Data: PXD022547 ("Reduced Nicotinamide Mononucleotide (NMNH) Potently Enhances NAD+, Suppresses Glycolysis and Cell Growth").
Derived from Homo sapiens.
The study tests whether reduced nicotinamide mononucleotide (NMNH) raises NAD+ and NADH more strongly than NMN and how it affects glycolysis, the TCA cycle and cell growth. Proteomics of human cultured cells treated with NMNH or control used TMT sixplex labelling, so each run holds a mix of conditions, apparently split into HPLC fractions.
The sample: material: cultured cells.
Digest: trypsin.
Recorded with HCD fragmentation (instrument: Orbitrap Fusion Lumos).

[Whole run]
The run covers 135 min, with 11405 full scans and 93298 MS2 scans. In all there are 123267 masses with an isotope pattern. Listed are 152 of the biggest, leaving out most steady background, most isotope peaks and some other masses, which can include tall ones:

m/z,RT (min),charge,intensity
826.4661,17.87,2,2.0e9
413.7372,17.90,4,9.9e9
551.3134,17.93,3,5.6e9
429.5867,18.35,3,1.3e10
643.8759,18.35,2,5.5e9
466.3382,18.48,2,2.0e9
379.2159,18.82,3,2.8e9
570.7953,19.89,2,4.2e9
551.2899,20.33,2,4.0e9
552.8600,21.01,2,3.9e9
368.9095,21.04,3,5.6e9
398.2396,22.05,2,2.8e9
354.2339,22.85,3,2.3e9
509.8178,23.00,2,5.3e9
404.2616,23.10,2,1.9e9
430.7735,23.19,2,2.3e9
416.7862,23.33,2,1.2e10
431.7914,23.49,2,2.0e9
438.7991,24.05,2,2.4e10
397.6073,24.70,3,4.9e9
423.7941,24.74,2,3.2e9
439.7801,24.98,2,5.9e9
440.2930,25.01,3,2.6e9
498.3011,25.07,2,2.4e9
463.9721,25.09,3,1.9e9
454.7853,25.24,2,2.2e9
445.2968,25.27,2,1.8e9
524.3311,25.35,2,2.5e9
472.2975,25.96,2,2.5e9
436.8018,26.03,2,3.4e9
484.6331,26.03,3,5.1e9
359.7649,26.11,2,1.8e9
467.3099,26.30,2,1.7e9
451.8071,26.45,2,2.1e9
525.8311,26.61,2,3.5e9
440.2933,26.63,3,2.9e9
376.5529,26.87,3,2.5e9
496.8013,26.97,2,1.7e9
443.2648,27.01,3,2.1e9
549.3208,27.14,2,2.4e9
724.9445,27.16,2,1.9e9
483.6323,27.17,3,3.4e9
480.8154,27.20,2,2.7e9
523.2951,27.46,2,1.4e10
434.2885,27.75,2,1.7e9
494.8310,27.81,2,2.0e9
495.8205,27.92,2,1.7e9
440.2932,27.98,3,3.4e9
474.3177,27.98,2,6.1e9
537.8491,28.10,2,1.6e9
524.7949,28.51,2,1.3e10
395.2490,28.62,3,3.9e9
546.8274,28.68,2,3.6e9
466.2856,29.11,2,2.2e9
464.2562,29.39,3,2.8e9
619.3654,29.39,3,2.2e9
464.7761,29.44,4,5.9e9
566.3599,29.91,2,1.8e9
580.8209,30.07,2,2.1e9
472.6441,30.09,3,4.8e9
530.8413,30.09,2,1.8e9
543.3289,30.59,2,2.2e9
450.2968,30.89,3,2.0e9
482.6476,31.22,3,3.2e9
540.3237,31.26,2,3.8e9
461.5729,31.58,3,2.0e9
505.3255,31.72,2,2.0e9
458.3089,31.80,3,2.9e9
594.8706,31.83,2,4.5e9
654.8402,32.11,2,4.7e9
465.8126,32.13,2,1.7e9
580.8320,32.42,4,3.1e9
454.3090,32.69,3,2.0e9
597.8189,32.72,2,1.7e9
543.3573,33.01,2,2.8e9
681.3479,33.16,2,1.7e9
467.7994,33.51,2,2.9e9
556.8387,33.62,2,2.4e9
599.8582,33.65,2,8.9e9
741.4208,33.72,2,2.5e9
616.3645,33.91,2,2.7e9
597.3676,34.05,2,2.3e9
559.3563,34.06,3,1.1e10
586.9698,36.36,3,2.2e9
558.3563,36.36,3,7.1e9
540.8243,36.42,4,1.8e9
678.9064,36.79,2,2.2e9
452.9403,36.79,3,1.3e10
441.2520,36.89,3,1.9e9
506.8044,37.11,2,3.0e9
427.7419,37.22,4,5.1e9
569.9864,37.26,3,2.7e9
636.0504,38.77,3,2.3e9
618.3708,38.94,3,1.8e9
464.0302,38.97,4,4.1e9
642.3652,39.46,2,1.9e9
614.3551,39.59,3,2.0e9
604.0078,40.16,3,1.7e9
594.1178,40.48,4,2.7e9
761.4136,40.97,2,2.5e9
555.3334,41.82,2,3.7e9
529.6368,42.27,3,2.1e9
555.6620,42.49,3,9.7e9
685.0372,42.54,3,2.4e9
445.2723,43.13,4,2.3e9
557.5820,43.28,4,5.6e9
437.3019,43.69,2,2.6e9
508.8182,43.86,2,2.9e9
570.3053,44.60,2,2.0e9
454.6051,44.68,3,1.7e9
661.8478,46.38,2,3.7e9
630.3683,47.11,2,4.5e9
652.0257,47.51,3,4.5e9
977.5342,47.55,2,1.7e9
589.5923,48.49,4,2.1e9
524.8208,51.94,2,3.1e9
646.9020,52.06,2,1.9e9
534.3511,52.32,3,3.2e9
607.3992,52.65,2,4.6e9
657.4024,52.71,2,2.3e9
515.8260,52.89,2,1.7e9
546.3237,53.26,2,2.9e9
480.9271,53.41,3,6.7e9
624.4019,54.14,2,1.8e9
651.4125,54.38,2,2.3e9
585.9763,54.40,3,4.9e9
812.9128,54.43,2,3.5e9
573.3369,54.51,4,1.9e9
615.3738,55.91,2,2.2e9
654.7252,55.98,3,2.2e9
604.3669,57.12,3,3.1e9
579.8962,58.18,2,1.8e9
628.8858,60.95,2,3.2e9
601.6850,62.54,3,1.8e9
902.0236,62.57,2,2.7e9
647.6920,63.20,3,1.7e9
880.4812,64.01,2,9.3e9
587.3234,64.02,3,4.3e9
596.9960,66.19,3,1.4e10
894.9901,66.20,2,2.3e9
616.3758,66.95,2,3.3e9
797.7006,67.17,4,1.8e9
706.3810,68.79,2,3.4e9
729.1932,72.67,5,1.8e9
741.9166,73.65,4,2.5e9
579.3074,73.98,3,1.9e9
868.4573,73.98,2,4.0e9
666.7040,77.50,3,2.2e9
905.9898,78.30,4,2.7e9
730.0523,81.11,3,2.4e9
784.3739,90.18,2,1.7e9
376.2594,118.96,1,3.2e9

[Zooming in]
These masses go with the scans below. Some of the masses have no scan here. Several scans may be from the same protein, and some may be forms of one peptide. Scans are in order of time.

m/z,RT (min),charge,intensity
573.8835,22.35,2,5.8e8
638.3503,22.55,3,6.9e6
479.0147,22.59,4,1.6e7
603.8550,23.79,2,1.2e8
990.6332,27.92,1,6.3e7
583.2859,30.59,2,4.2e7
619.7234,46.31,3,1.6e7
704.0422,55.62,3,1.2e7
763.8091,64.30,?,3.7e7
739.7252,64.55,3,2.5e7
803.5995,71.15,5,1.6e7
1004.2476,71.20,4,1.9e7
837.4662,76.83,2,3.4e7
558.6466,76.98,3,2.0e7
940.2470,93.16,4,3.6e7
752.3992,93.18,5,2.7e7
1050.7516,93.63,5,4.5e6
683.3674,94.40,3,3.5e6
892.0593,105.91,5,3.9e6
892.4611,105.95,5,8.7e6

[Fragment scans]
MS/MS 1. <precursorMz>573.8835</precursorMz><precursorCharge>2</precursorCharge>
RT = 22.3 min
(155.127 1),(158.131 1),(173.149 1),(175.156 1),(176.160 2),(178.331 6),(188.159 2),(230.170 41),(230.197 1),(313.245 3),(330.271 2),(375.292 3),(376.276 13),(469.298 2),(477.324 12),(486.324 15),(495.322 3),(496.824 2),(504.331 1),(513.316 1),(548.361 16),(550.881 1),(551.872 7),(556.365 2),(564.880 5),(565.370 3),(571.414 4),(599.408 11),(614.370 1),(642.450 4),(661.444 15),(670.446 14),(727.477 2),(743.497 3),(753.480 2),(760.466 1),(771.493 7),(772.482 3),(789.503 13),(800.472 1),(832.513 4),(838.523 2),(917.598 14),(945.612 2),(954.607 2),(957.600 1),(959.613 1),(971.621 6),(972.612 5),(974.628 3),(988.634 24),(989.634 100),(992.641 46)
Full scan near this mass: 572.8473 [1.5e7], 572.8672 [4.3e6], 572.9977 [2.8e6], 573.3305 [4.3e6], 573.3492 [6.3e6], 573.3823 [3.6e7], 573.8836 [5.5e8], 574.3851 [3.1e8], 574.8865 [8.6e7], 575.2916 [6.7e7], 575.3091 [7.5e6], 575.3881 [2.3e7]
Proposed peptides:
- AAK(tmt)VATK(tmt): 0.80
- anything else: 0.20
Protein: PHD finger protein 3 (PHF3, Q92576), if the peptide is right
Peaks accounted for:
230.170 → cleaved tag
376.276 → y1
477.324 → y2
548.361 → y3
564.880 → parent-H2O^2
565.370 → parent-NH3^2
571.414 → a4
599.408 → b4
642.450 → a5
670.446 → b5
743.497 → a6
753.480 → b6-H2O
771.493 → b6

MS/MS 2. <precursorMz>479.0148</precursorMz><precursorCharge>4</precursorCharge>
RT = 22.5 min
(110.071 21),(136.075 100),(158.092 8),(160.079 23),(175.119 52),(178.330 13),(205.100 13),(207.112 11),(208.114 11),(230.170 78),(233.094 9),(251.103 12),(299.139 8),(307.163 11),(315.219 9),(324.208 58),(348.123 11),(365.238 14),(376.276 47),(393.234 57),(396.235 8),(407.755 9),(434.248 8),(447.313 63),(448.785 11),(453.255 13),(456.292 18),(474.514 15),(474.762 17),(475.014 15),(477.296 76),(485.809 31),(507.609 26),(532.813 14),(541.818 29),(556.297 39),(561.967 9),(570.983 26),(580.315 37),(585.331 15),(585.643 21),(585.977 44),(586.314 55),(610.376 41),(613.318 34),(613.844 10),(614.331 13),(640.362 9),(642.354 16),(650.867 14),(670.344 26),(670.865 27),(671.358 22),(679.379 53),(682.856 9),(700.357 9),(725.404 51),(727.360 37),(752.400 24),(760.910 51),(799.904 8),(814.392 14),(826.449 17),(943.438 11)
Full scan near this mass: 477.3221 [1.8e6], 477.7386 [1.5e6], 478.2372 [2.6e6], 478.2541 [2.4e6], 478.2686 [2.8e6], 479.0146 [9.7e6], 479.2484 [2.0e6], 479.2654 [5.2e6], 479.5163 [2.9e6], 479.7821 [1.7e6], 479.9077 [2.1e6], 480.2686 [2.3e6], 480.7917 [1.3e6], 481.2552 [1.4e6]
Proposed peptides:
- (tmt)-YYGGGSEGGRAPK(tmt)R: 0.99
Protein: Heterogeneous nuclear ribonucleoprotein L (HNRNPL, P14866)
Peaks accounted for:
136.075 → immonium Y
158.092 → y1-NH3
175.119 → y1
230.170 → cleaved tag
315.219 → y3^2
324.208 → y7^3
365.238 → a1
393.234 → b1
396.235 → y9^3
434.248 → y11^3
448.785 → y6-NH3^2
453.255 → y12^3
474.514 → parent-H2O^4
474.762 → parent-NH3^4
475.014 → parent-NH3^4 M+1
477.296 → y7-NH3^2
485.809 → y7^2
507.609 → y13^3
541.818 → y8-NH3^2
556.297 → b2
580.315 → b13^3
613.318 → b3
613.844 → y10-NH3^2
642.354 → y11-NH3^2
650.867 → y11^2
670.344 → b4
670.865 → y12-NH3^2
679.379 → y12^2
727.360 → b5
752.400 → y13-NH3^2
760.910 → y13^2
814.392 → b6
943.438 → b7

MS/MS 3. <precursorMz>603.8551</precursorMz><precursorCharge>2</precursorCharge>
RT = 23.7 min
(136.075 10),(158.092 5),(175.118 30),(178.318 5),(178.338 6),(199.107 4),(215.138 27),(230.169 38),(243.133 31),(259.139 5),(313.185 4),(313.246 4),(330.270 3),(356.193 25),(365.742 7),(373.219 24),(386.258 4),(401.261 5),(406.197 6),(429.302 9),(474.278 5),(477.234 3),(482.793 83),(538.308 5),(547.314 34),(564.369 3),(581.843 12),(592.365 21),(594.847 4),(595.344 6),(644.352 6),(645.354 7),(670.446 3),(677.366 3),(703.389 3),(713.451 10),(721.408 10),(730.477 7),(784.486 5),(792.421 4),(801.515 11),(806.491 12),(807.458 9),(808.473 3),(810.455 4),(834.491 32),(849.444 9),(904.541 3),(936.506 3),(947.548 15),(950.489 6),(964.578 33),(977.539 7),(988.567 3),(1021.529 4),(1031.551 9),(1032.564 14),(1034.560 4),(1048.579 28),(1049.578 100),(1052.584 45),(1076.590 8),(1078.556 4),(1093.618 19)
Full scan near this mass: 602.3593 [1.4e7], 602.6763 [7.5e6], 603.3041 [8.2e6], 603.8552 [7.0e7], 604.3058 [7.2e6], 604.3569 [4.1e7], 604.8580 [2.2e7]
Proposed peptides:
- IEYAK(tmt)PTR: 0.99
Protein: Heterogeneous nuclear ribonucleoprotein L (HNRNPL, P14866)
Peaks accounted for:
136.075 → immonium Y
158.092 → y1-NH3
175.118 → y1
199.107 → int(PT)
215.138 → a2
230.169 → cleaved tag
243.133 → b2
259.139 → y2-NH3
356.193 → y3-NH3
365.742 → y4^2
373.219 → y3
401.261 → y5^2
406.197 → b3
429.302 → int(AK(tmt))
474.278 → y6-NH3^2
477.234 → b4
482.793 → y6^2
538.308 → y7-H2O^2
547.314 → y7^2
592.365 → int(YAK(tmt))
594.847 → parent-H2O^2
595.344 → parent-NH3^2
713.451 → y4-NH3
721.408 → int(EYAK(tmt))
730.477 → y4
784.486 → y5-NH3
801.515 → y5
806.491 → a5
834.491 → b5
947.548 → y6-NH3
964.578 → y6
1076.590 → y7-NH3
1093.618 → y7

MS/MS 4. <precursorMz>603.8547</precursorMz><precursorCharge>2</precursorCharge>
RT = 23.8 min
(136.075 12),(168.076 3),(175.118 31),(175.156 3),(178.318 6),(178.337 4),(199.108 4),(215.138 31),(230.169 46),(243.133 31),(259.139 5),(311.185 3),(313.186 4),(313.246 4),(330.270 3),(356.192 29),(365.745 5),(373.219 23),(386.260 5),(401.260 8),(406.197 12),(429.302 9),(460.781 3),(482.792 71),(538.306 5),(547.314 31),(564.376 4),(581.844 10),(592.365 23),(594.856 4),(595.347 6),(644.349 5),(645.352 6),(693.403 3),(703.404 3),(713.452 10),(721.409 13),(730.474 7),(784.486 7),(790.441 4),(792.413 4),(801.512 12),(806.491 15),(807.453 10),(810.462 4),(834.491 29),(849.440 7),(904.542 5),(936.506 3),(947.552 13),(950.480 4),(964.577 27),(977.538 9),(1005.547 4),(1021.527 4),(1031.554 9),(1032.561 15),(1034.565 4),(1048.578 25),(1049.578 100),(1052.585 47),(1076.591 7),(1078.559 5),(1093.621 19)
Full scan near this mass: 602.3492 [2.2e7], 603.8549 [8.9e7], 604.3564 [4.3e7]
The same precursor as scan 3 and at about the same time. Shared peaks include scan 3's y4, y4^2, y5, y5^2, y6, y6^2, y7 and y7^2.
Proposed peptides:
- IEYAK(tmt)PTR: 0.99
Protein: Heterogeneous nuclear ribonucleoprotein L (HNRNPL, P14866)
Peaks accounted for:
136.075 → immonium Y
175.118 → y1
199.108 → int(PT)
215.138 → a2
230.169 → cleaved tag
243.133 → b2
259.139 → y2-NH3
356.192 → y3-NH3
365.745 → y4^2
373.219 → y3
401.260 → y5^2
406.197 → b3
429.302 → int(AK(tmt))
482.792 → y6^2
538.306 → y7-H2O^2
547.314 → y7^2
592.365 → int(YAK(tmt))
594.856 → parent-H2O^2
595.347 → parent-NH3^2
713.452 → y4-NH3
721.409 → int(EYAK(tmt))
730.474 → y4
784.486 → y5-NH3
801.512 → y5
806.491 → a5
834.491 → b5
947.552 → y6-NH3
964.577 → y6
1076.591 → y7-NH3
1093.621 → y7

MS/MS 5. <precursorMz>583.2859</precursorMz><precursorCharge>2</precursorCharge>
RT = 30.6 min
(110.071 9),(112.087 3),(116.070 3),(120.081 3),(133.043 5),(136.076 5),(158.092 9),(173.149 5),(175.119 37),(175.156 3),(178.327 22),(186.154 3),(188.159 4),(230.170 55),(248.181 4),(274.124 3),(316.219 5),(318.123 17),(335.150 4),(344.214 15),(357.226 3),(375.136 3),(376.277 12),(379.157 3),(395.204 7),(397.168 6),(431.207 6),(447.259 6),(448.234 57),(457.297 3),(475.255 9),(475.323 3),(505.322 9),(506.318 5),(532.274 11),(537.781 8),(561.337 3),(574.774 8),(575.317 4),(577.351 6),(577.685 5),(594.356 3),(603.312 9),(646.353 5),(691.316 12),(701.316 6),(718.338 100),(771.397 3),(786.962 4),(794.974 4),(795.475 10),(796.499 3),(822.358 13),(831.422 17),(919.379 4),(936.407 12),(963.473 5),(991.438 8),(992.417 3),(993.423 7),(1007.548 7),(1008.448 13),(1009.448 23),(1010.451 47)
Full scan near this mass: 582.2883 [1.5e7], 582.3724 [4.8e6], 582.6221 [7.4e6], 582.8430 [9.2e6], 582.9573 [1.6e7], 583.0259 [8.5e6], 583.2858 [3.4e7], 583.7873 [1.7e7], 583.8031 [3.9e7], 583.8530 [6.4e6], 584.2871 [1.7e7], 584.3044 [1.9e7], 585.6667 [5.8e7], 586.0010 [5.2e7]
Proposed peptides:
- (tmt)-NMGADLC(cam)R: 0.99
Protein: Procollagen-lysine,2-oxoglutarate 5-dioxygenase 1 (PLOD1, Q02809)
Peaks accounted for:
112.087 → immonium R-NH3
133.043 → immonium C(cam)
158.092 → y1-NH3
175.119 → y1
230.170 → cleaved tag
274.124 → int(LC(cam))
316.219 → a1
318.123 → y2-NH3
335.150 → y2
344.214 → b1
375.136 → int(MGAD)
431.207 → y3-NH3
447.259 → a2
448.234 → y3
475.255 → b2
532.274 → b3
574.774 → parent-NH3^2
575.317 → a4
603.312 → b4
691.316 → y6
701.316 → b5-NH3
718.338 → b5
822.358 → y7
831.422 → b6

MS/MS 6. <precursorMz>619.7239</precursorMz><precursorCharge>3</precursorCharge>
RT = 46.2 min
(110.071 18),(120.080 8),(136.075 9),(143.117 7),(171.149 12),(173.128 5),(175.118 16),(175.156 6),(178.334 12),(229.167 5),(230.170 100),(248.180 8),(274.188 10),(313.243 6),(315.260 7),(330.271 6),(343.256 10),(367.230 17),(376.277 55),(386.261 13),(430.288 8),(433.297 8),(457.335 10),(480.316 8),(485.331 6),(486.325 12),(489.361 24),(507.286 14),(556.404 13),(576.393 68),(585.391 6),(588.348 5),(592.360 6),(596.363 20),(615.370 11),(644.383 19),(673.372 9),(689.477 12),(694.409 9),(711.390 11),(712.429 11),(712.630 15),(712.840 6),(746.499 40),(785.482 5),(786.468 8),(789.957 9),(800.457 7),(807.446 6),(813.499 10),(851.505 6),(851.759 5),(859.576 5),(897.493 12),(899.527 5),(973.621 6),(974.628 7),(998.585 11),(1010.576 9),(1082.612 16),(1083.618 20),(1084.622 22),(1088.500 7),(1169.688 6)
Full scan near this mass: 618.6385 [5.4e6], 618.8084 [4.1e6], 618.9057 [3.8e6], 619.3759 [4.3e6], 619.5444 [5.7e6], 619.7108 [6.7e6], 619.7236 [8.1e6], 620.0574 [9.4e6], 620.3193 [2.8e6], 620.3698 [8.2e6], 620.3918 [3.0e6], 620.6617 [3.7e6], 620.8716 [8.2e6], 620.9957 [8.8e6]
Proposed peptides:
- VVK(tmt)QEAGGLGISIK(tmt): 0.98
Protein: Beta-2-syntrophin (SNTB2, Q13425)
Peaks accounted for:
171.149 → a2
230.170 → cleaved tag
376.277 → y1
489.361 → y2
556.404 → b3
576.393 → y3
585.391 → int(VK(tmt)Q)
615.370 → int(K(tmt)QE)
689.477 → y4
746.499 → y5
813.499 → b5
859.576 → y6
973.621 → y8
974.628 → y8 M+1
998.585 → b8

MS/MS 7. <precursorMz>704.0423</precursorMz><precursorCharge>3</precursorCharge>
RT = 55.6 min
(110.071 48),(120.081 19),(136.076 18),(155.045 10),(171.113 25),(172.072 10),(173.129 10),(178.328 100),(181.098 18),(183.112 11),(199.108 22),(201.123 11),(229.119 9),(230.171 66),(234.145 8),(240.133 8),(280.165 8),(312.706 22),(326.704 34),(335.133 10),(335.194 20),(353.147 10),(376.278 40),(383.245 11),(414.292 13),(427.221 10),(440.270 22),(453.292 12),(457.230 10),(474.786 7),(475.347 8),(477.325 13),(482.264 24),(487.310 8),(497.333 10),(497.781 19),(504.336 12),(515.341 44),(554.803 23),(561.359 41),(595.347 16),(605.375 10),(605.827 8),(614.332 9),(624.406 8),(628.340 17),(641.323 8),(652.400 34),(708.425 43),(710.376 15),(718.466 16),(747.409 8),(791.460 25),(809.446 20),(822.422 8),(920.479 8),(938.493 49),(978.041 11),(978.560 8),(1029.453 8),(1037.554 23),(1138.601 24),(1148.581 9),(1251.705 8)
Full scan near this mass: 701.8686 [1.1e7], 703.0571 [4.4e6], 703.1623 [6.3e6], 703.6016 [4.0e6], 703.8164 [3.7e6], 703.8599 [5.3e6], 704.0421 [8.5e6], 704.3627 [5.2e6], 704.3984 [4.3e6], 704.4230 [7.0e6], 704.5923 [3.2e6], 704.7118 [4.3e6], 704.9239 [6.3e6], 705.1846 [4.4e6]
Proposed peptides:
- (tmt)-AITHLNN(deam)NFM(ox)FGQK(tmt): 0.85
- (tmt)-AITHLN(deam)NNFM(ox)FGQK(tmt): 0.10
Protein: Heterogeneous nuclear ribonucleoprotein L (HNRNPL, P14866)
Peaks accounted for, assuming the first:
110.071 → immonium H
120.081 → immonium F
230.171 → cleaved tag
326.704 → b4^2
376.278 → y1
383.245 → b5^2
414.292 → b2
440.270 → b6^2
487.310 → y2-NH3
497.333 → b3-H2O
497.781 → b7^2
504.336 → y2
515.341 → b3
554.803 → b8^2
561.359 → y3
624.406 → a4
628.340 → b9^2
652.400 → b4
708.425 → y4
791.460 → y5-CH4SO

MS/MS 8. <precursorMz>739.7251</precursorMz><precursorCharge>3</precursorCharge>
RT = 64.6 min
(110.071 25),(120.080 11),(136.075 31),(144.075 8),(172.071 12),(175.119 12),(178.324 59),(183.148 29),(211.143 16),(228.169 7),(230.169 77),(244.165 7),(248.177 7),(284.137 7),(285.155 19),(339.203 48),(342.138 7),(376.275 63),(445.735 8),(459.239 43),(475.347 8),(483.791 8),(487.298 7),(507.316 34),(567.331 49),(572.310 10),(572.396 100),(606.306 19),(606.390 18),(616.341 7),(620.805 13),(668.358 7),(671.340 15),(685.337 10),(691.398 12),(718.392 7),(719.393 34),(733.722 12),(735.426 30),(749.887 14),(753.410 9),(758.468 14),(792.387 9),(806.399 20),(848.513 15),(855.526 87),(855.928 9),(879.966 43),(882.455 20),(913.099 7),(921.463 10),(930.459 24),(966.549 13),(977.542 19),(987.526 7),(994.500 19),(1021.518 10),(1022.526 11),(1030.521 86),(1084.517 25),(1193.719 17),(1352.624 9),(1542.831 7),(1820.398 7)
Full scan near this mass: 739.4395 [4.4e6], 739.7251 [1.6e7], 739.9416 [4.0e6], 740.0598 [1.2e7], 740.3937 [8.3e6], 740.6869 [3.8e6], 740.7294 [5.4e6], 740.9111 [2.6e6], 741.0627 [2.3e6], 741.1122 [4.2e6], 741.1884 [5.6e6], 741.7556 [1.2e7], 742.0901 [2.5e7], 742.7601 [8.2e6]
Proposed peptides:
- (tmt)-GGDFLYSDREIEVMK(tmt): 0.99
Protein: Copper homeostasis protein cutC homolog (CUTC, Q9NTM9)
Peaks accounted for:
120.080 → immonium F
136.075 → immonium Y
230.169 → cleaved tag
376.275 → y1
459.239 → b3
507.316 → y2
567.331 → y7^2
606.306 → b4
606.390 → y3
616.341 → y8-NH3^2
620.805 → b9^2
668.358 → y9^2
685.337 → b10^2
691.398 → a5
718.392 → y4-NH3
719.393 → b5
733.722 → parent-H2O^3
735.426 → y4
749.887 → y10^2
806.399 → b12^2
848.513 → y5
855.928 → b13^2
879.966 → y12^2
882.455 → b6
921.463 → b14^2
977.542 → y6
1084.517 → b8
1352.624 → b10-NH3

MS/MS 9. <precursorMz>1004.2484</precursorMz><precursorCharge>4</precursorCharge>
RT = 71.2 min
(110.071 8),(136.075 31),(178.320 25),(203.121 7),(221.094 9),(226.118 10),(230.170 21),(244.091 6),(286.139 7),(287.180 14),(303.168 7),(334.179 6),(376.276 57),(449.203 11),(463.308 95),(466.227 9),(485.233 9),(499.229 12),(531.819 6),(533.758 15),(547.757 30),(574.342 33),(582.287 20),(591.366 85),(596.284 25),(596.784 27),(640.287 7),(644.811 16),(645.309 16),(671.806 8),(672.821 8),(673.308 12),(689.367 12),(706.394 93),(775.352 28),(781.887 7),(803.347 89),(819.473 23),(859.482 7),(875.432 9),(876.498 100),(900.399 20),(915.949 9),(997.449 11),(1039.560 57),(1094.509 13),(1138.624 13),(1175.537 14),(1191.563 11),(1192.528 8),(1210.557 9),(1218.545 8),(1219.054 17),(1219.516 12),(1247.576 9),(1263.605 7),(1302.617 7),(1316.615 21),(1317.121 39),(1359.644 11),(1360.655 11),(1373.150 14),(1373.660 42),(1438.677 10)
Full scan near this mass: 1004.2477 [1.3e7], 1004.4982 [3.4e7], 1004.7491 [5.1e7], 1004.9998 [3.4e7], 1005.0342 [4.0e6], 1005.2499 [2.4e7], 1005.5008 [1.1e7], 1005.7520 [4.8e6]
Proposed peptides:
- YGPQYGHPPPPPPPPEYGPHADSPVLMVYGLDQSK(tmt): 0.99
Protein: Heterogeneous nuclear ribonucleoprotein L (HNRNPL, P14866)
Peaks accounted for:
110.071 → immonium H
136.075 → immonium Y
221.094 → b2
226.118 → int(PQ)
230.170 → cleaved tag
244.091 → int(DQ)
286.139 → int(GLD)
287.180 → y3-H2O^2
334.179 → int(YGL)
376.276 → y1
449.203 → int(YGLD)
463.308 → y2
499.229 → b9^2
547.757 → b10^2
574.342 → y3-NH3
591.366 → y3
596.284 → b11^2
596.784 → b11^2 M+1
644.811 → b12^2
645.309 → b12^2 M+1
689.367 → y4-NH3
706.394 → y4
775.352 → a7
803.347 → b7
819.473 → y5
859.482 → y6-NH3
876.498 → y6
900.399 → b8
997.449 → b9
1039.560 → y7
1094.509 → b10
1138.624 → y8
1191.563 → b11
1218.545 → b23^2
1219.054 → b23^2 M+1
1316.615 → b25^2
1317.121 → b25^2 M+1
1373.150 → b26^2
1373.660 → b26^2 M+1
1438.677 → b27^2

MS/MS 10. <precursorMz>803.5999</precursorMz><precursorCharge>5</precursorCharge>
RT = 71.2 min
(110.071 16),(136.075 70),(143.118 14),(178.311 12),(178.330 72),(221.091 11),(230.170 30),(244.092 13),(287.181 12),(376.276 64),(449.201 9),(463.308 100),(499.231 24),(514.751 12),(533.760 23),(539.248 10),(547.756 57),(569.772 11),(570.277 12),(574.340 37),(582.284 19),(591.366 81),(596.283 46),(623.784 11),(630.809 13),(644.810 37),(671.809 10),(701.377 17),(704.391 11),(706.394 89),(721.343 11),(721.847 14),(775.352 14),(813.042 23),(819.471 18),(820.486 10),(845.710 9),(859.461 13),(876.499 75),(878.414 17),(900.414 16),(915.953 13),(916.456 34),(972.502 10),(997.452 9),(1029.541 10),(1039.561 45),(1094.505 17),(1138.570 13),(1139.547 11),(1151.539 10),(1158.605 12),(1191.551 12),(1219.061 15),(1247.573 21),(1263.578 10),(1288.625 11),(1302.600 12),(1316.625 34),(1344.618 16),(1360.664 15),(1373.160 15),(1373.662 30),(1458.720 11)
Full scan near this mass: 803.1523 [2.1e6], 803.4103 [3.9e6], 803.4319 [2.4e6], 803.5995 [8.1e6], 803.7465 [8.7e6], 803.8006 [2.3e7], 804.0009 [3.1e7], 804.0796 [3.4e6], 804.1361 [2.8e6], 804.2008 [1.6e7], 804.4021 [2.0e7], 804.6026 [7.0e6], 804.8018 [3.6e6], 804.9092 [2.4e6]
The same neutral mass as scan 9, in a different charge state and at about the same time. Shared peaks include scan 9's b26^2, y1, y2, y3, y4, y5, y6 and y7.
Proposed peptides:
- YGPQYGHPPPPPPPPEYGPHADSPVLMVYGLDQSK(tmt): 0.90
Protein: Heterogeneous nuclear ribonucleoprotein L (HNRNPL, P14866)
Peaks accounted for:
110.071 → immonium H
136.075 → immonium Y
221.091 → b2
230.170 → cleaved tag
244.092 → int(DQ)
287.181 → y3-H2O^2
376.276 → y1
449.201 → int(YGLD)
463.308 → y2
499.231 → b9^2
539.248 → b10-NH3^2
547.756 → b10^2
574.340 → y3-NH3
591.366 → y3
596.283 → b11^2
644.810 → b12^2
706.394 → y4
819.471 → y5
876.499 → y6
997.452 → b9
1039.561 → y7
1094.505 → b10
1191.551 → b11
1316.625 → b25^2
1373.160 → b26^2
1373.662 → b26^2 M+1

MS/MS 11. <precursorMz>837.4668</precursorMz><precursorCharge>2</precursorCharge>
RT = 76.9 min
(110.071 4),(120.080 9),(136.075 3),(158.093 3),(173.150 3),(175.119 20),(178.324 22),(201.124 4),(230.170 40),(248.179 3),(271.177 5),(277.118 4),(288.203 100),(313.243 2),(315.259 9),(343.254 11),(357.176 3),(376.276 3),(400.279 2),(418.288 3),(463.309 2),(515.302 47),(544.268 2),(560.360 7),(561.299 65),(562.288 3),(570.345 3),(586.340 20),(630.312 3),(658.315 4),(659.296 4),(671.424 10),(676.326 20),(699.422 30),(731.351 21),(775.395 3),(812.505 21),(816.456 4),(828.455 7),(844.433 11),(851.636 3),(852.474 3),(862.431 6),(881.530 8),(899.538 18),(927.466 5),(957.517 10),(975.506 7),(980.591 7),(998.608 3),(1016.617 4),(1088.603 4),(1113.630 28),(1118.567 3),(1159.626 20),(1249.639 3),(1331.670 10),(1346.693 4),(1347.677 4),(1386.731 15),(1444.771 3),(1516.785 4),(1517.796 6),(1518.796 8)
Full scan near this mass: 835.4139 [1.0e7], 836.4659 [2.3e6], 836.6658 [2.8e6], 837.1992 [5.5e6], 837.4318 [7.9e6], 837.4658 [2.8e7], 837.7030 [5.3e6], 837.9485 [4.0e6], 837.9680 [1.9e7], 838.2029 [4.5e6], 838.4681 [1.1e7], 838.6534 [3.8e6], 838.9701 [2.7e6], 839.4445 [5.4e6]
Proposed peptides:
- (tmt)-LGDAILSVN(deam)GTDLR: 0.99
Protein: Beta-2-syntrophin (SNTB2, Q13425)
Peaks accounted for:
158.093 → y1-NH3
175.119 → y1
201.124 → int(LS)
230.170 → cleaved tag
271.177 → y2-NH3
288.203 → y2
315.259 → a1
343.254 → b1
357.176 → int(GDAI)
400.279 → b2
515.302 → b3
544.268 → y5-NH3
561.299 → y5
586.340 → b4
658.315 → y6-H2O
659.296 → y6-NH3
671.424 → a5
676.326 → y6
699.422 → b5
775.395 → y7
812.505 → b6
828.455 → parent-H2O^2
862.431 → y8
881.530 → b7-H2O
899.538 → b7
975.506 → y9
980.591 → b8-H2O
998.608 → b8
1088.603 → y10
1113.630 → b9
1159.626 → y11
1331.670 → y13
1386.731 → b12

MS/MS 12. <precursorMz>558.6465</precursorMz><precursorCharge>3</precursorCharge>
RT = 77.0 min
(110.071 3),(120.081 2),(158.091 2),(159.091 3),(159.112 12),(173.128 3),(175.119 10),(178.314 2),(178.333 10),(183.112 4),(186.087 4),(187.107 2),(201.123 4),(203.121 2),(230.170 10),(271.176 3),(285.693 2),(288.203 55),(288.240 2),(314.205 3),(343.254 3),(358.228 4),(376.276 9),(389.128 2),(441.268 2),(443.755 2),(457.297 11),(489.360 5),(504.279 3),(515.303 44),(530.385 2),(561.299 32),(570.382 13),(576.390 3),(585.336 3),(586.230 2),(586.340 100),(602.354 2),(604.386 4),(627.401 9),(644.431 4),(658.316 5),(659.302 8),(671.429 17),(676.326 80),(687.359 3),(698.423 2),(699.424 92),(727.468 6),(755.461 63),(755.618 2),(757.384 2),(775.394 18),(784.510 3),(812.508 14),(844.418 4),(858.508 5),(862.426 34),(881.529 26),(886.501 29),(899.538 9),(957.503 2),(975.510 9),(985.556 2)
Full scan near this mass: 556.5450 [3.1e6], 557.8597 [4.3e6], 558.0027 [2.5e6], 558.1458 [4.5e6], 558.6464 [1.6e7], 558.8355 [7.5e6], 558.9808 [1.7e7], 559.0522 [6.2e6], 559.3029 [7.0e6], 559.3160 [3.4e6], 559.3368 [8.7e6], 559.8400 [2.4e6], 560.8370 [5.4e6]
The same neutral mass as scan 11, in a different charge state and at about the same time. Recurring here: scan 11's b7, y1, y2, y5, y6, y7, y8 and y9.
Proposed peptides:
- (tmt)-LGDAILSVN(deam)GTDLR: 0.99
Protein: Beta-2-syntrophin (SNTB2, Q13425)
Peaks accounted for:
158.091 → y1-NH3
159.112 → int(SV-CO)
173.128 → int(LS-CO)
175.119 → y1
183.112 → int(LS-H2O)
187.107 → int(SV)
201.123 → int(LS)
230.170 → cleaved tag
271.176 → y2-NH3
288.203 → y2
314.205 → int(ILS)
343.254 → b1
389.128 → int(N(deam)GTD)
504.279 → y4
515.303 → b3
561.299 → y5
586.340 → b4
658.316 → y6-H2O
659.302 → y6-NH3
671.429 → a5
676.326 → y6
699.424 → b5
757.384 → y7-H2O
775.394 → y7
784.510 → a6
812.508 → b6
844.418 → y8-H2O
862.426 → y8
881.529 → b7-H2O
899.538 → b7
957.503 → y9-H2O
975.510 → y9

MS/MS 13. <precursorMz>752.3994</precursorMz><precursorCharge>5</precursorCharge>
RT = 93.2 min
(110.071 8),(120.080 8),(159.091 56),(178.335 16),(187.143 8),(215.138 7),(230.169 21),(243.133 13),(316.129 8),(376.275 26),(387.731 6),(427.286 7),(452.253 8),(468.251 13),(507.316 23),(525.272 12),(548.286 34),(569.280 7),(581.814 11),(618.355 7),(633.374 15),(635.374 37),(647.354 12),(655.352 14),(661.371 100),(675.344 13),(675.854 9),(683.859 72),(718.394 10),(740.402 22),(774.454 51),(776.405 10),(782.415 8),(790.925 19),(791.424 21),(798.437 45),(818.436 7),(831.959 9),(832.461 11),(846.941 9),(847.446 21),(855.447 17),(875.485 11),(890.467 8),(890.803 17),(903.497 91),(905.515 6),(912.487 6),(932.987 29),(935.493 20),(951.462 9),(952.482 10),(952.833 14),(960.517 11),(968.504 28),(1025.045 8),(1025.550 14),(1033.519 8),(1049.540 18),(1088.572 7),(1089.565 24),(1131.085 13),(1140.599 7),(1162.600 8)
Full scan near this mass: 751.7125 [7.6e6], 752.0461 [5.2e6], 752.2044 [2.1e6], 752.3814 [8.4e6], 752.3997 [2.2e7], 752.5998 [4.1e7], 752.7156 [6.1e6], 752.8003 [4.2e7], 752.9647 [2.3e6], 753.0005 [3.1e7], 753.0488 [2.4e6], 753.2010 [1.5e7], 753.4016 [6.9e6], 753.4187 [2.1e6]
Proposed peptides:
- (tmt)-SSSGLLEWESK(tmt)SDALETLGFLNHYQMK(tmt): 0.99
Protein: Heterogeneous nuclear ribonucleoprotein L (HNRNPL, P14866)
Peaks accounted for:
110.071 → immonium H
120.080 → immonium F
159.091 → immonium W
187.143 → int(TL-CO)
215.138 → int(TL)
230.169 → cleaved tag
243.133 → int(LE)
316.129 → int(EW)
376.275 → y1
468.251 → y5^2
507.316 → y2
525.272 → y6^2
548.286 → b4
581.814 → y7^2
633.374 → a5
635.374 → y3
647.354 → int(SK(tmt)SD)
655.352 → y8^2
661.371 → b5
675.344 → y9-NH3^2
683.859 → y9^2
740.402 → y10^2
774.454 → b6
782.415 → y11-NH3^2
790.925 → y11^2
791.424 → y11^2 M+1
798.437 → y4
831.959 → b11^2
832.461 → b11^2 M+1
846.941 → y12-NH3^2
855.447 → y12^2
890.467 → y19^3
890.803 → y19^3 M+1
903.497 → b7
932.987 → b13^2
935.493 → y5
968.504 → b14^2
1025.045 → b15^2
1025.550 → b15^2 M+1
1049.540 → y6
1131.085 → b17-H2O^2

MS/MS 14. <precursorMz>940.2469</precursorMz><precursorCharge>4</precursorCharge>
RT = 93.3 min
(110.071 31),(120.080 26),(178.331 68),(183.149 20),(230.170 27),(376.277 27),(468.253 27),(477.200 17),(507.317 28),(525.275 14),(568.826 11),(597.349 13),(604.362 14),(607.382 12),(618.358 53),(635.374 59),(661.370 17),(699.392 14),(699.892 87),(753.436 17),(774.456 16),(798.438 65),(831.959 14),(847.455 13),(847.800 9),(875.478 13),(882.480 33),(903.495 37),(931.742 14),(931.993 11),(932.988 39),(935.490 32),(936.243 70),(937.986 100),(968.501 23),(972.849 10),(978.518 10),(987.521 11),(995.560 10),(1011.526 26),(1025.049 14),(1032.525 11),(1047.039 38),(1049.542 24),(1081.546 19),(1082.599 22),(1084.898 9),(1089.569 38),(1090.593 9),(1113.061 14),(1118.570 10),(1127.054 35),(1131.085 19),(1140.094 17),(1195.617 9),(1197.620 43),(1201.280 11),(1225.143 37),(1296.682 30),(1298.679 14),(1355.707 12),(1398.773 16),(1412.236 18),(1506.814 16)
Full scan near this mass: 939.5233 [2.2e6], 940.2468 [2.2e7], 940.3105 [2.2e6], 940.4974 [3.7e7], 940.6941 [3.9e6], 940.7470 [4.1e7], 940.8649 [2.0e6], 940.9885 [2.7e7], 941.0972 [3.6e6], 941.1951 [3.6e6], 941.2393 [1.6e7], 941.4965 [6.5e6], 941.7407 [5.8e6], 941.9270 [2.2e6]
The same neutral mass as scan 13, at another charge and at about the same time. Shared peaks include scan 13's y1, y2, y3, y4, y5, y5^2, y6 and y6^2.
Proposed peptides:
- (tmt)-SSSGLLEWESK(tmt)SDALETLGFLNHYQMK(tmt): 0.99
Protein: Heterogeneous nuclear ribonucleoprotein L (HNRNPL, P14866)
Peaks accounted for:
110.071 → immonium H
120.080 → immonium F
230.170 → cleaved tag
376.277 → y1
468.253 → y5^2
507.317 → y2
525.275 → y6^2
635.374 → y3
661.370 → b5
774.456 → b6
798.438 → y4
831.959 → b11^2
847.455 → y18^3
875.478 → b12^2
903.495 → b7
932.988 → b13^2
935.490 → y5
968.501 → b14^2
987.521 → b23^3
1025.049 → b15^2
1032.525 → y6-NH3
1049.542 → y6
1089.569 → b8
1131.085 → b17-H2O^2
1140.094 → b17^2
1225.143 → b19^2
1298.679 → b20^2
1412.236 → b22^2
Probable co-eluting peptide: (tmt)-TGNK(tmt)YNVYPTYDFAC(cam)PIVDSIEGVTHALR (4+), giving y5 597.349, y7 753.436, y8 882.480, y9 995.560, y10 1082.599, y11 1197.620, y12 1296.682, b8 1398.773

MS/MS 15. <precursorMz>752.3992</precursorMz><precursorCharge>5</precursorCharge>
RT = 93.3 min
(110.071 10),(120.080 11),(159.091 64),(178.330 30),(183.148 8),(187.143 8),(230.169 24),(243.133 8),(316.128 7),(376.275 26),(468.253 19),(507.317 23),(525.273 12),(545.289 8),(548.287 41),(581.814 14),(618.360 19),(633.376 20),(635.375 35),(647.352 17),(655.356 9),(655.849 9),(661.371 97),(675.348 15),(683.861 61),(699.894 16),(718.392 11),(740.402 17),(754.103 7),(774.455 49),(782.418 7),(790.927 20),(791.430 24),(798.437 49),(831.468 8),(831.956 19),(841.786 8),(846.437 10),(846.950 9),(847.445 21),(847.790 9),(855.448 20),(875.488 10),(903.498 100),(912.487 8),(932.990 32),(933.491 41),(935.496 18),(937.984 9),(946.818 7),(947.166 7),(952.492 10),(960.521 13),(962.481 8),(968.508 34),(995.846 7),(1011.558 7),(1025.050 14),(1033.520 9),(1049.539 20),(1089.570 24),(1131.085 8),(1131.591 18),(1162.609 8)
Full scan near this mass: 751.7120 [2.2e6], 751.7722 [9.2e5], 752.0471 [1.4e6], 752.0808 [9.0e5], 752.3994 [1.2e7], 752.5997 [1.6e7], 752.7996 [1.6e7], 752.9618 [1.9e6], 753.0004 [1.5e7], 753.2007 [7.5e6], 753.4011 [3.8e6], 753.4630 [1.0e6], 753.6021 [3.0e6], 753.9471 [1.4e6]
Same precursor as scan 13 and at about the same time. Recurring here: that scan's y6, y6^2, y7^2, y8^2, y9^2, y10^2, y11^2 and y12^2.
Proposed peptides:
- (tmt)-SSSGLLEWESK(tmt)SDALETLGFLNHYQMK(tmt): 0.99
Protein: Heterogeneous nuclear ribonucleoprotein L (HNRNPL, P14866)
Peaks accounted for:
110.071 → immonium H
120.080 → immonium F
159.091 → immonium W
230.169 → cleaved tag
243.133 → int(LE)
316.128 → int(EW)
376.275 → y1
468.253 → y5^2
507.317 → y2
525.273 → y6^2
548.287 → b4
581.814 → y7^2
633.376 → a5
635.375 → y3
647.352 → int(SK(tmt)SD)
655.356 → y8^2
661.371 → b5
675.348 → y9-NH3^2
683.861 → y9^2
740.402 → y10^2
774.455 → b6
782.418 → y11-NH3^2
790.927 → y11^2
791.430 → y11^2 M+1
798.437 → y4
831.956 → b11^2
846.437 → y12-H2O^2
855.448 → y12^2
903.498 → b7
932.990 → b13^2
933.491 → b13^2 M+1
935.496 → y5
952.492 → y20^3
968.508 → b14^2
1025.050 → b15^2
1049.539 → y6
1089.570 → b8
1131.085 → b17-H2O^2
1131.591 → b17-NH3^2

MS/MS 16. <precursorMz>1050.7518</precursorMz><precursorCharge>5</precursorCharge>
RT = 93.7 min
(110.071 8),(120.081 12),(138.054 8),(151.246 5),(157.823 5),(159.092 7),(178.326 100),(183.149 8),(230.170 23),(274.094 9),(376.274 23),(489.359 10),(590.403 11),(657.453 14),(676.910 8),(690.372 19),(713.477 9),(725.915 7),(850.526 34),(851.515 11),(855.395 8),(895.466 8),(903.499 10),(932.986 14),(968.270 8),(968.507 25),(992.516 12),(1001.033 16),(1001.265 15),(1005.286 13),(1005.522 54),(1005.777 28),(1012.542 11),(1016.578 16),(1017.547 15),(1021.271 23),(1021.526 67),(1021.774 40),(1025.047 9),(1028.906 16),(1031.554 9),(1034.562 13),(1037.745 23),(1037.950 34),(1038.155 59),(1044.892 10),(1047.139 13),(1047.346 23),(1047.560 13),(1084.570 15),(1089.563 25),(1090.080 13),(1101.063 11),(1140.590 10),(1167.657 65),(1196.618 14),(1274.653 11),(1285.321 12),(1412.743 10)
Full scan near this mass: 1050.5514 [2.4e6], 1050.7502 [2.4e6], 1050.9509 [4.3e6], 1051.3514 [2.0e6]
Proposed peptides:
- (tmt)-SSSGLLEWESK(tmt)SDALETLGFLNHYQM(ox)K(tmt)NPN(deam)GPYPYTLK(tmt) picked at isotope +1: 0.85
- anything else: 0.15
Protein: Heterogeneous nuclear ribonucleoprotein L (HNRNPL, P14866)
Peaks accounted for:
110.071 → immonium H
120.081 → immonium F
159.092 → immonium W
230.170 → cleaved tag
376.274 → y1
489.359 → y2
590.403 → y3
690.372 → y10^2
850.526 → y5
903.499 → b7
932.986 → b13^2
968.507 → b14^2
1025.047 → b15^2
1037.745 → parent-CH4SO^5
1037.950 → parent-CH4SO^5 M+1
1038.155 → parent-CH4SO^5 M+2
1047.139 → parent-NH3^5
1047.346 → parent-NH3^5 M+1
1084.570 → b25^3
1089.563 → b8
1167.657 → y8
1196.618 → b18^2
1412.743 → b32^3

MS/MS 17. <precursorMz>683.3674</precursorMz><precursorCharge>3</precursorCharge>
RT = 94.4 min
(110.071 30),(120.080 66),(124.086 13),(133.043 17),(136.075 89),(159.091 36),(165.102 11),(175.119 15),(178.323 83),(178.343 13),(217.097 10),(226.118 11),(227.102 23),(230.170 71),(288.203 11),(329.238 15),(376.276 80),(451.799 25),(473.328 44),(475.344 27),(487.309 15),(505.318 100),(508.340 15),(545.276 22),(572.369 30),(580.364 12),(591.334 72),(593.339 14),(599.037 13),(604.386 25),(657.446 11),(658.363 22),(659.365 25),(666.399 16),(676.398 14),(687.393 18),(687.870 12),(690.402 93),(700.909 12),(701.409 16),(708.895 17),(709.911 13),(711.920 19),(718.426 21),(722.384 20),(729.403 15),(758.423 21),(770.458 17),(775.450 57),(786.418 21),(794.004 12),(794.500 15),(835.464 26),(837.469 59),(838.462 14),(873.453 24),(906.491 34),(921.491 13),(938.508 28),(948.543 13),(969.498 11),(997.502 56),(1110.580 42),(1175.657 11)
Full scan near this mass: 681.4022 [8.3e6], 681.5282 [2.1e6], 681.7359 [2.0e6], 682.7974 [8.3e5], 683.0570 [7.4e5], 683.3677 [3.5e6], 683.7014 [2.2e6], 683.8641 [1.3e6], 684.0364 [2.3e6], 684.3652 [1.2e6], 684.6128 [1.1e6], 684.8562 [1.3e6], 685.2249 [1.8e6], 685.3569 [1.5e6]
Proposed peptides:
- (tmt)-VFN(deam)VFC(cam)LYGNVEK(tmt): 0.98
Protein: Heterogeneous nuclear ribonucleoprotein L (HNRNPL, P14866)
Peaks accounted for:
120.080 → immonium F
133.043 → immonium C(cam)
136.075 → immonium Y
230.170 → cleaved tag
329.238 → b1
376.276 → y1
487.309 → y2-H2O
505.318 → y2
591.334 → b3
604.386 → y3
690.402 → b4
701.409 → y4-NH3
718.426 → y4
758.423 → y5-NH3
775.450 → y5
837.469 → b5
921.491 → y6-NH3
938.508 → y6
997.502 → b6
1110.580 → b7

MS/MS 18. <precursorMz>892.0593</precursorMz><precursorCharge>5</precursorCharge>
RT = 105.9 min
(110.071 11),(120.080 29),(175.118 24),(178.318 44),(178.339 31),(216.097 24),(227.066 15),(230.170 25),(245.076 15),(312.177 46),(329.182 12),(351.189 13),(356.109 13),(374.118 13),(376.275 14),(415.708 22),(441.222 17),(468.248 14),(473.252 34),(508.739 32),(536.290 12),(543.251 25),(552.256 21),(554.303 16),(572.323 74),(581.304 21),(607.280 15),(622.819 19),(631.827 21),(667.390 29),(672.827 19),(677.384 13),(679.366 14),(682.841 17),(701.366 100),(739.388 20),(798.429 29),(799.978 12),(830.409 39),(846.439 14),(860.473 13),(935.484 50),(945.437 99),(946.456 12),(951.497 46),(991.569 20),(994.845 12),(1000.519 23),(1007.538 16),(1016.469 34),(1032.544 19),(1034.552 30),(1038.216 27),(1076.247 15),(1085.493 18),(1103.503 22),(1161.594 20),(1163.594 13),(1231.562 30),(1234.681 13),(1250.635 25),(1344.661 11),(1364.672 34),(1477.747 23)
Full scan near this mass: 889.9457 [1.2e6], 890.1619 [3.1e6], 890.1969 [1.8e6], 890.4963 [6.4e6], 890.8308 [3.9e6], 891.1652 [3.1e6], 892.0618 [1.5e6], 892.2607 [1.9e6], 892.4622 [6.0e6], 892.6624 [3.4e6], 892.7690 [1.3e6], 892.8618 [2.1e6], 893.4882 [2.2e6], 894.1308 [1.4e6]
Proposed peptides:
- (tmt)-AGDVEEDASQLIFPK(tmt)EFETAETLLNSEVHMLLEHR: 0.99
Protein: DNA-directed RNA polymerase II subunit RPB4 (POLR2D, O15514)
Peaks accounted for:
110.071 → immonium H
120.080 → immonium F
175.118 → y1
216.097 → int(SQ)
227.066 → int(ED-H2O)
230.170 → cleaved tag
245.076 → int(ED)
312.177 → y2
329.182 → int(SQL)
356.109 → int(EED-H2O)
374.118 → int(EED)
441.222 → y3
468.248 → y7^2
473.252 → b3
536.290 → y4-H2O
554.303 → y4
572.323 → b4
667.390 → y5
682.841 → y11^2
701.366 → b5
739.388 → y12^2
798.429 → y6
830.409 → b6
846.439 → y14^2
860.473 → int(PK(tmt)EFE)
935.484 → y7
945.437 → b7
951.497 → y22^3
1000.519 → y23^3
1016.469 → b8
1034.552 → y8
1038.216 → y24^3
1085.493 → b9-H2O
1103.503 → b9
1163.594 → y9
1231.562 → b10
1250.635 → y10
1344.661 → b11
1364.672 → y11
1477.747 → y12

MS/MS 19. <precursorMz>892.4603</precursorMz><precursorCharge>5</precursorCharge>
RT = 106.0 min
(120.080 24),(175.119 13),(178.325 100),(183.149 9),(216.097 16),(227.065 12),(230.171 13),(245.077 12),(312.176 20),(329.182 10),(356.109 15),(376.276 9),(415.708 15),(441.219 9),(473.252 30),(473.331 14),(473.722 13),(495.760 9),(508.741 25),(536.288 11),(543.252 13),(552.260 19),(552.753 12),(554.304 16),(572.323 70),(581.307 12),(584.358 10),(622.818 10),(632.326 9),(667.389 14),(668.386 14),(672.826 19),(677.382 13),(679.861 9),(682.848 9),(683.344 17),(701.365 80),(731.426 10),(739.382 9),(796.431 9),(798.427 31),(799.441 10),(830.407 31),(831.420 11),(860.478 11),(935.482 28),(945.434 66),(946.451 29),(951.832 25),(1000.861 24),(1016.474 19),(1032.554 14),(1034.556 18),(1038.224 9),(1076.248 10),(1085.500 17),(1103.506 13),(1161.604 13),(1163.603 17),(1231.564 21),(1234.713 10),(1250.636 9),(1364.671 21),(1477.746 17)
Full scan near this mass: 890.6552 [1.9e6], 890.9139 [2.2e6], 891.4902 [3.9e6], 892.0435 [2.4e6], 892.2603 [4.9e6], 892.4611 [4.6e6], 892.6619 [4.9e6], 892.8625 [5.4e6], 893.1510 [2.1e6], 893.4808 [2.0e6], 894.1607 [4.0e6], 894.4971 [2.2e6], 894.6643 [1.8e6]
Proposed peptides:
- (tmt)-AGDVEEDASQLIFPK(tmt)EFETAETLLNSEVHMLLEHR picked at isotope +2: 0.99
Protein: DNA-directed RNA polymerase II subunit RPB4 (POLR2D, O15514)
Peaks accounted for:
120.080 → immonium F
175.119 → y1
216.097 → int(SQ)
227.065 → int(ED-H2O)
230.171 → cleaved tag
245.077 → int(ED)
312.176 → y2
329.182 → int(SQL)
441.219 → y3
473.252 → b3
536.288 → y4-H2O
554.304 → y4
572.323 → b4
584.358 → int(PK(tmt)E)
667.389 → y5
668.386 → y5 M+1
701.365 → b5
731.426 → int(FPK(tmt)E)
739.382 → y12^2
798.427 → y6
830.407 → b6
935.482 → y7
945.434 → b7
1016.474 → b8
1034.556 → y8
1038.224 → y24^3
1085.500 → b9-H2O
1103.506 → b9
1163.603 → y9
1231.564 → b10
1250.636 → y10
1364.671 → y11
1477.746 → y12

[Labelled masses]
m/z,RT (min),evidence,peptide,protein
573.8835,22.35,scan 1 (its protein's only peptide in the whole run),AAK(tmt)VATK(tmt) (uncertain),"PHF3, if the peptide is right (rests on one peptide)"
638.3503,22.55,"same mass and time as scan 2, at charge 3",(tmt)-YYGGGSEGGRAPK(tmt)R,HNRNPL
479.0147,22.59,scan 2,(tmt)-YYGGGSEGGRAPK(tmt)R,HNRNPL
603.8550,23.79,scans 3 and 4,IEYAK(tmt)PTR,HNRNPL
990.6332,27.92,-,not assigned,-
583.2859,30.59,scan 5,(tmt)-NMGADLC(cam)R,PLOD1
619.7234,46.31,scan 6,VVK(tmt)QEAGGLGISIK(tmt),SNTB2
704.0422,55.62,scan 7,(tmt)-AITHLNN(deam)NFM(ox)FGQK(tmt) (site uncertain),HNRNPL
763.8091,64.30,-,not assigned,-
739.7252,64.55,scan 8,(tmt)-GGDFLYSDREIEVMK(tmt),CUTC
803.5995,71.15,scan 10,YGPQYGHPPPPPPPPEYGPHADSPVLMVYGLDQSK(tmt),HNRNPL
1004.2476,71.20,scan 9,YGPQYGHPPPPPPPPEYGPHADSPVLMVYGLDQSK(tmt),HNRNPL
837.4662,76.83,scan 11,(tmt)-LGDAILSVN(deam)GTDLR,SNTB2
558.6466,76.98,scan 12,(tmt)-LGDAILSVN(deam)GTDLR,SNTB2
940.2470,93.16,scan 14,(tmt)-SSSGLLEWESK(tmt)SDALETLGFLNHYQMK(tmt),HNRNPL
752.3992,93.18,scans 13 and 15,(tmt)-SSSGLLEWESK(tmt)SDALETLGFLNHYQMK(tmt),HNRNPL
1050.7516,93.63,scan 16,(tmt)-SSSGLLEWESK(tmt)SDALETLGFLNHYQM(ox)K(tmt)NPN(deam)GPYPYTLK(tmt) picked at isotope +1,HNRNPL
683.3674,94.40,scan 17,(tmt)-VFN(deam)VFC(cam)LYGNVEK(tmt),HNRNPL
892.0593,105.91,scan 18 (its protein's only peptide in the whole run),(tmt)-AGDVEEDASQLIFPK(tmt)EFETAETLLNSEVHMLLEHR,POLR2D (rests on one peptide)
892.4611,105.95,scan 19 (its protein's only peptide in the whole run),(tmt)-AGDVEEDASQLIFPK(tmt)EFETAETLLNSEVHMLLEHR picked at isotope +2,POLR2D (rests on one peptide)

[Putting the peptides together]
- Scans 2, 3, 4, 7, 9, 10, 13, 14, 15, 16 and 17: 7 peptides of Heterogeneous nuclear ribonucleoprotein L (HNRNPL, P14866). These scans cover residues 47-60, 265-272, 359-393, 399-411, 435-448 and 542-579 of its 589 residues.
- Scans 6, 11 and 12: 2 peptides of Beta-2-syntrophin (SNTB2, Q13425). These scans cover residues 118-131 and 159-172 of its 540 residues.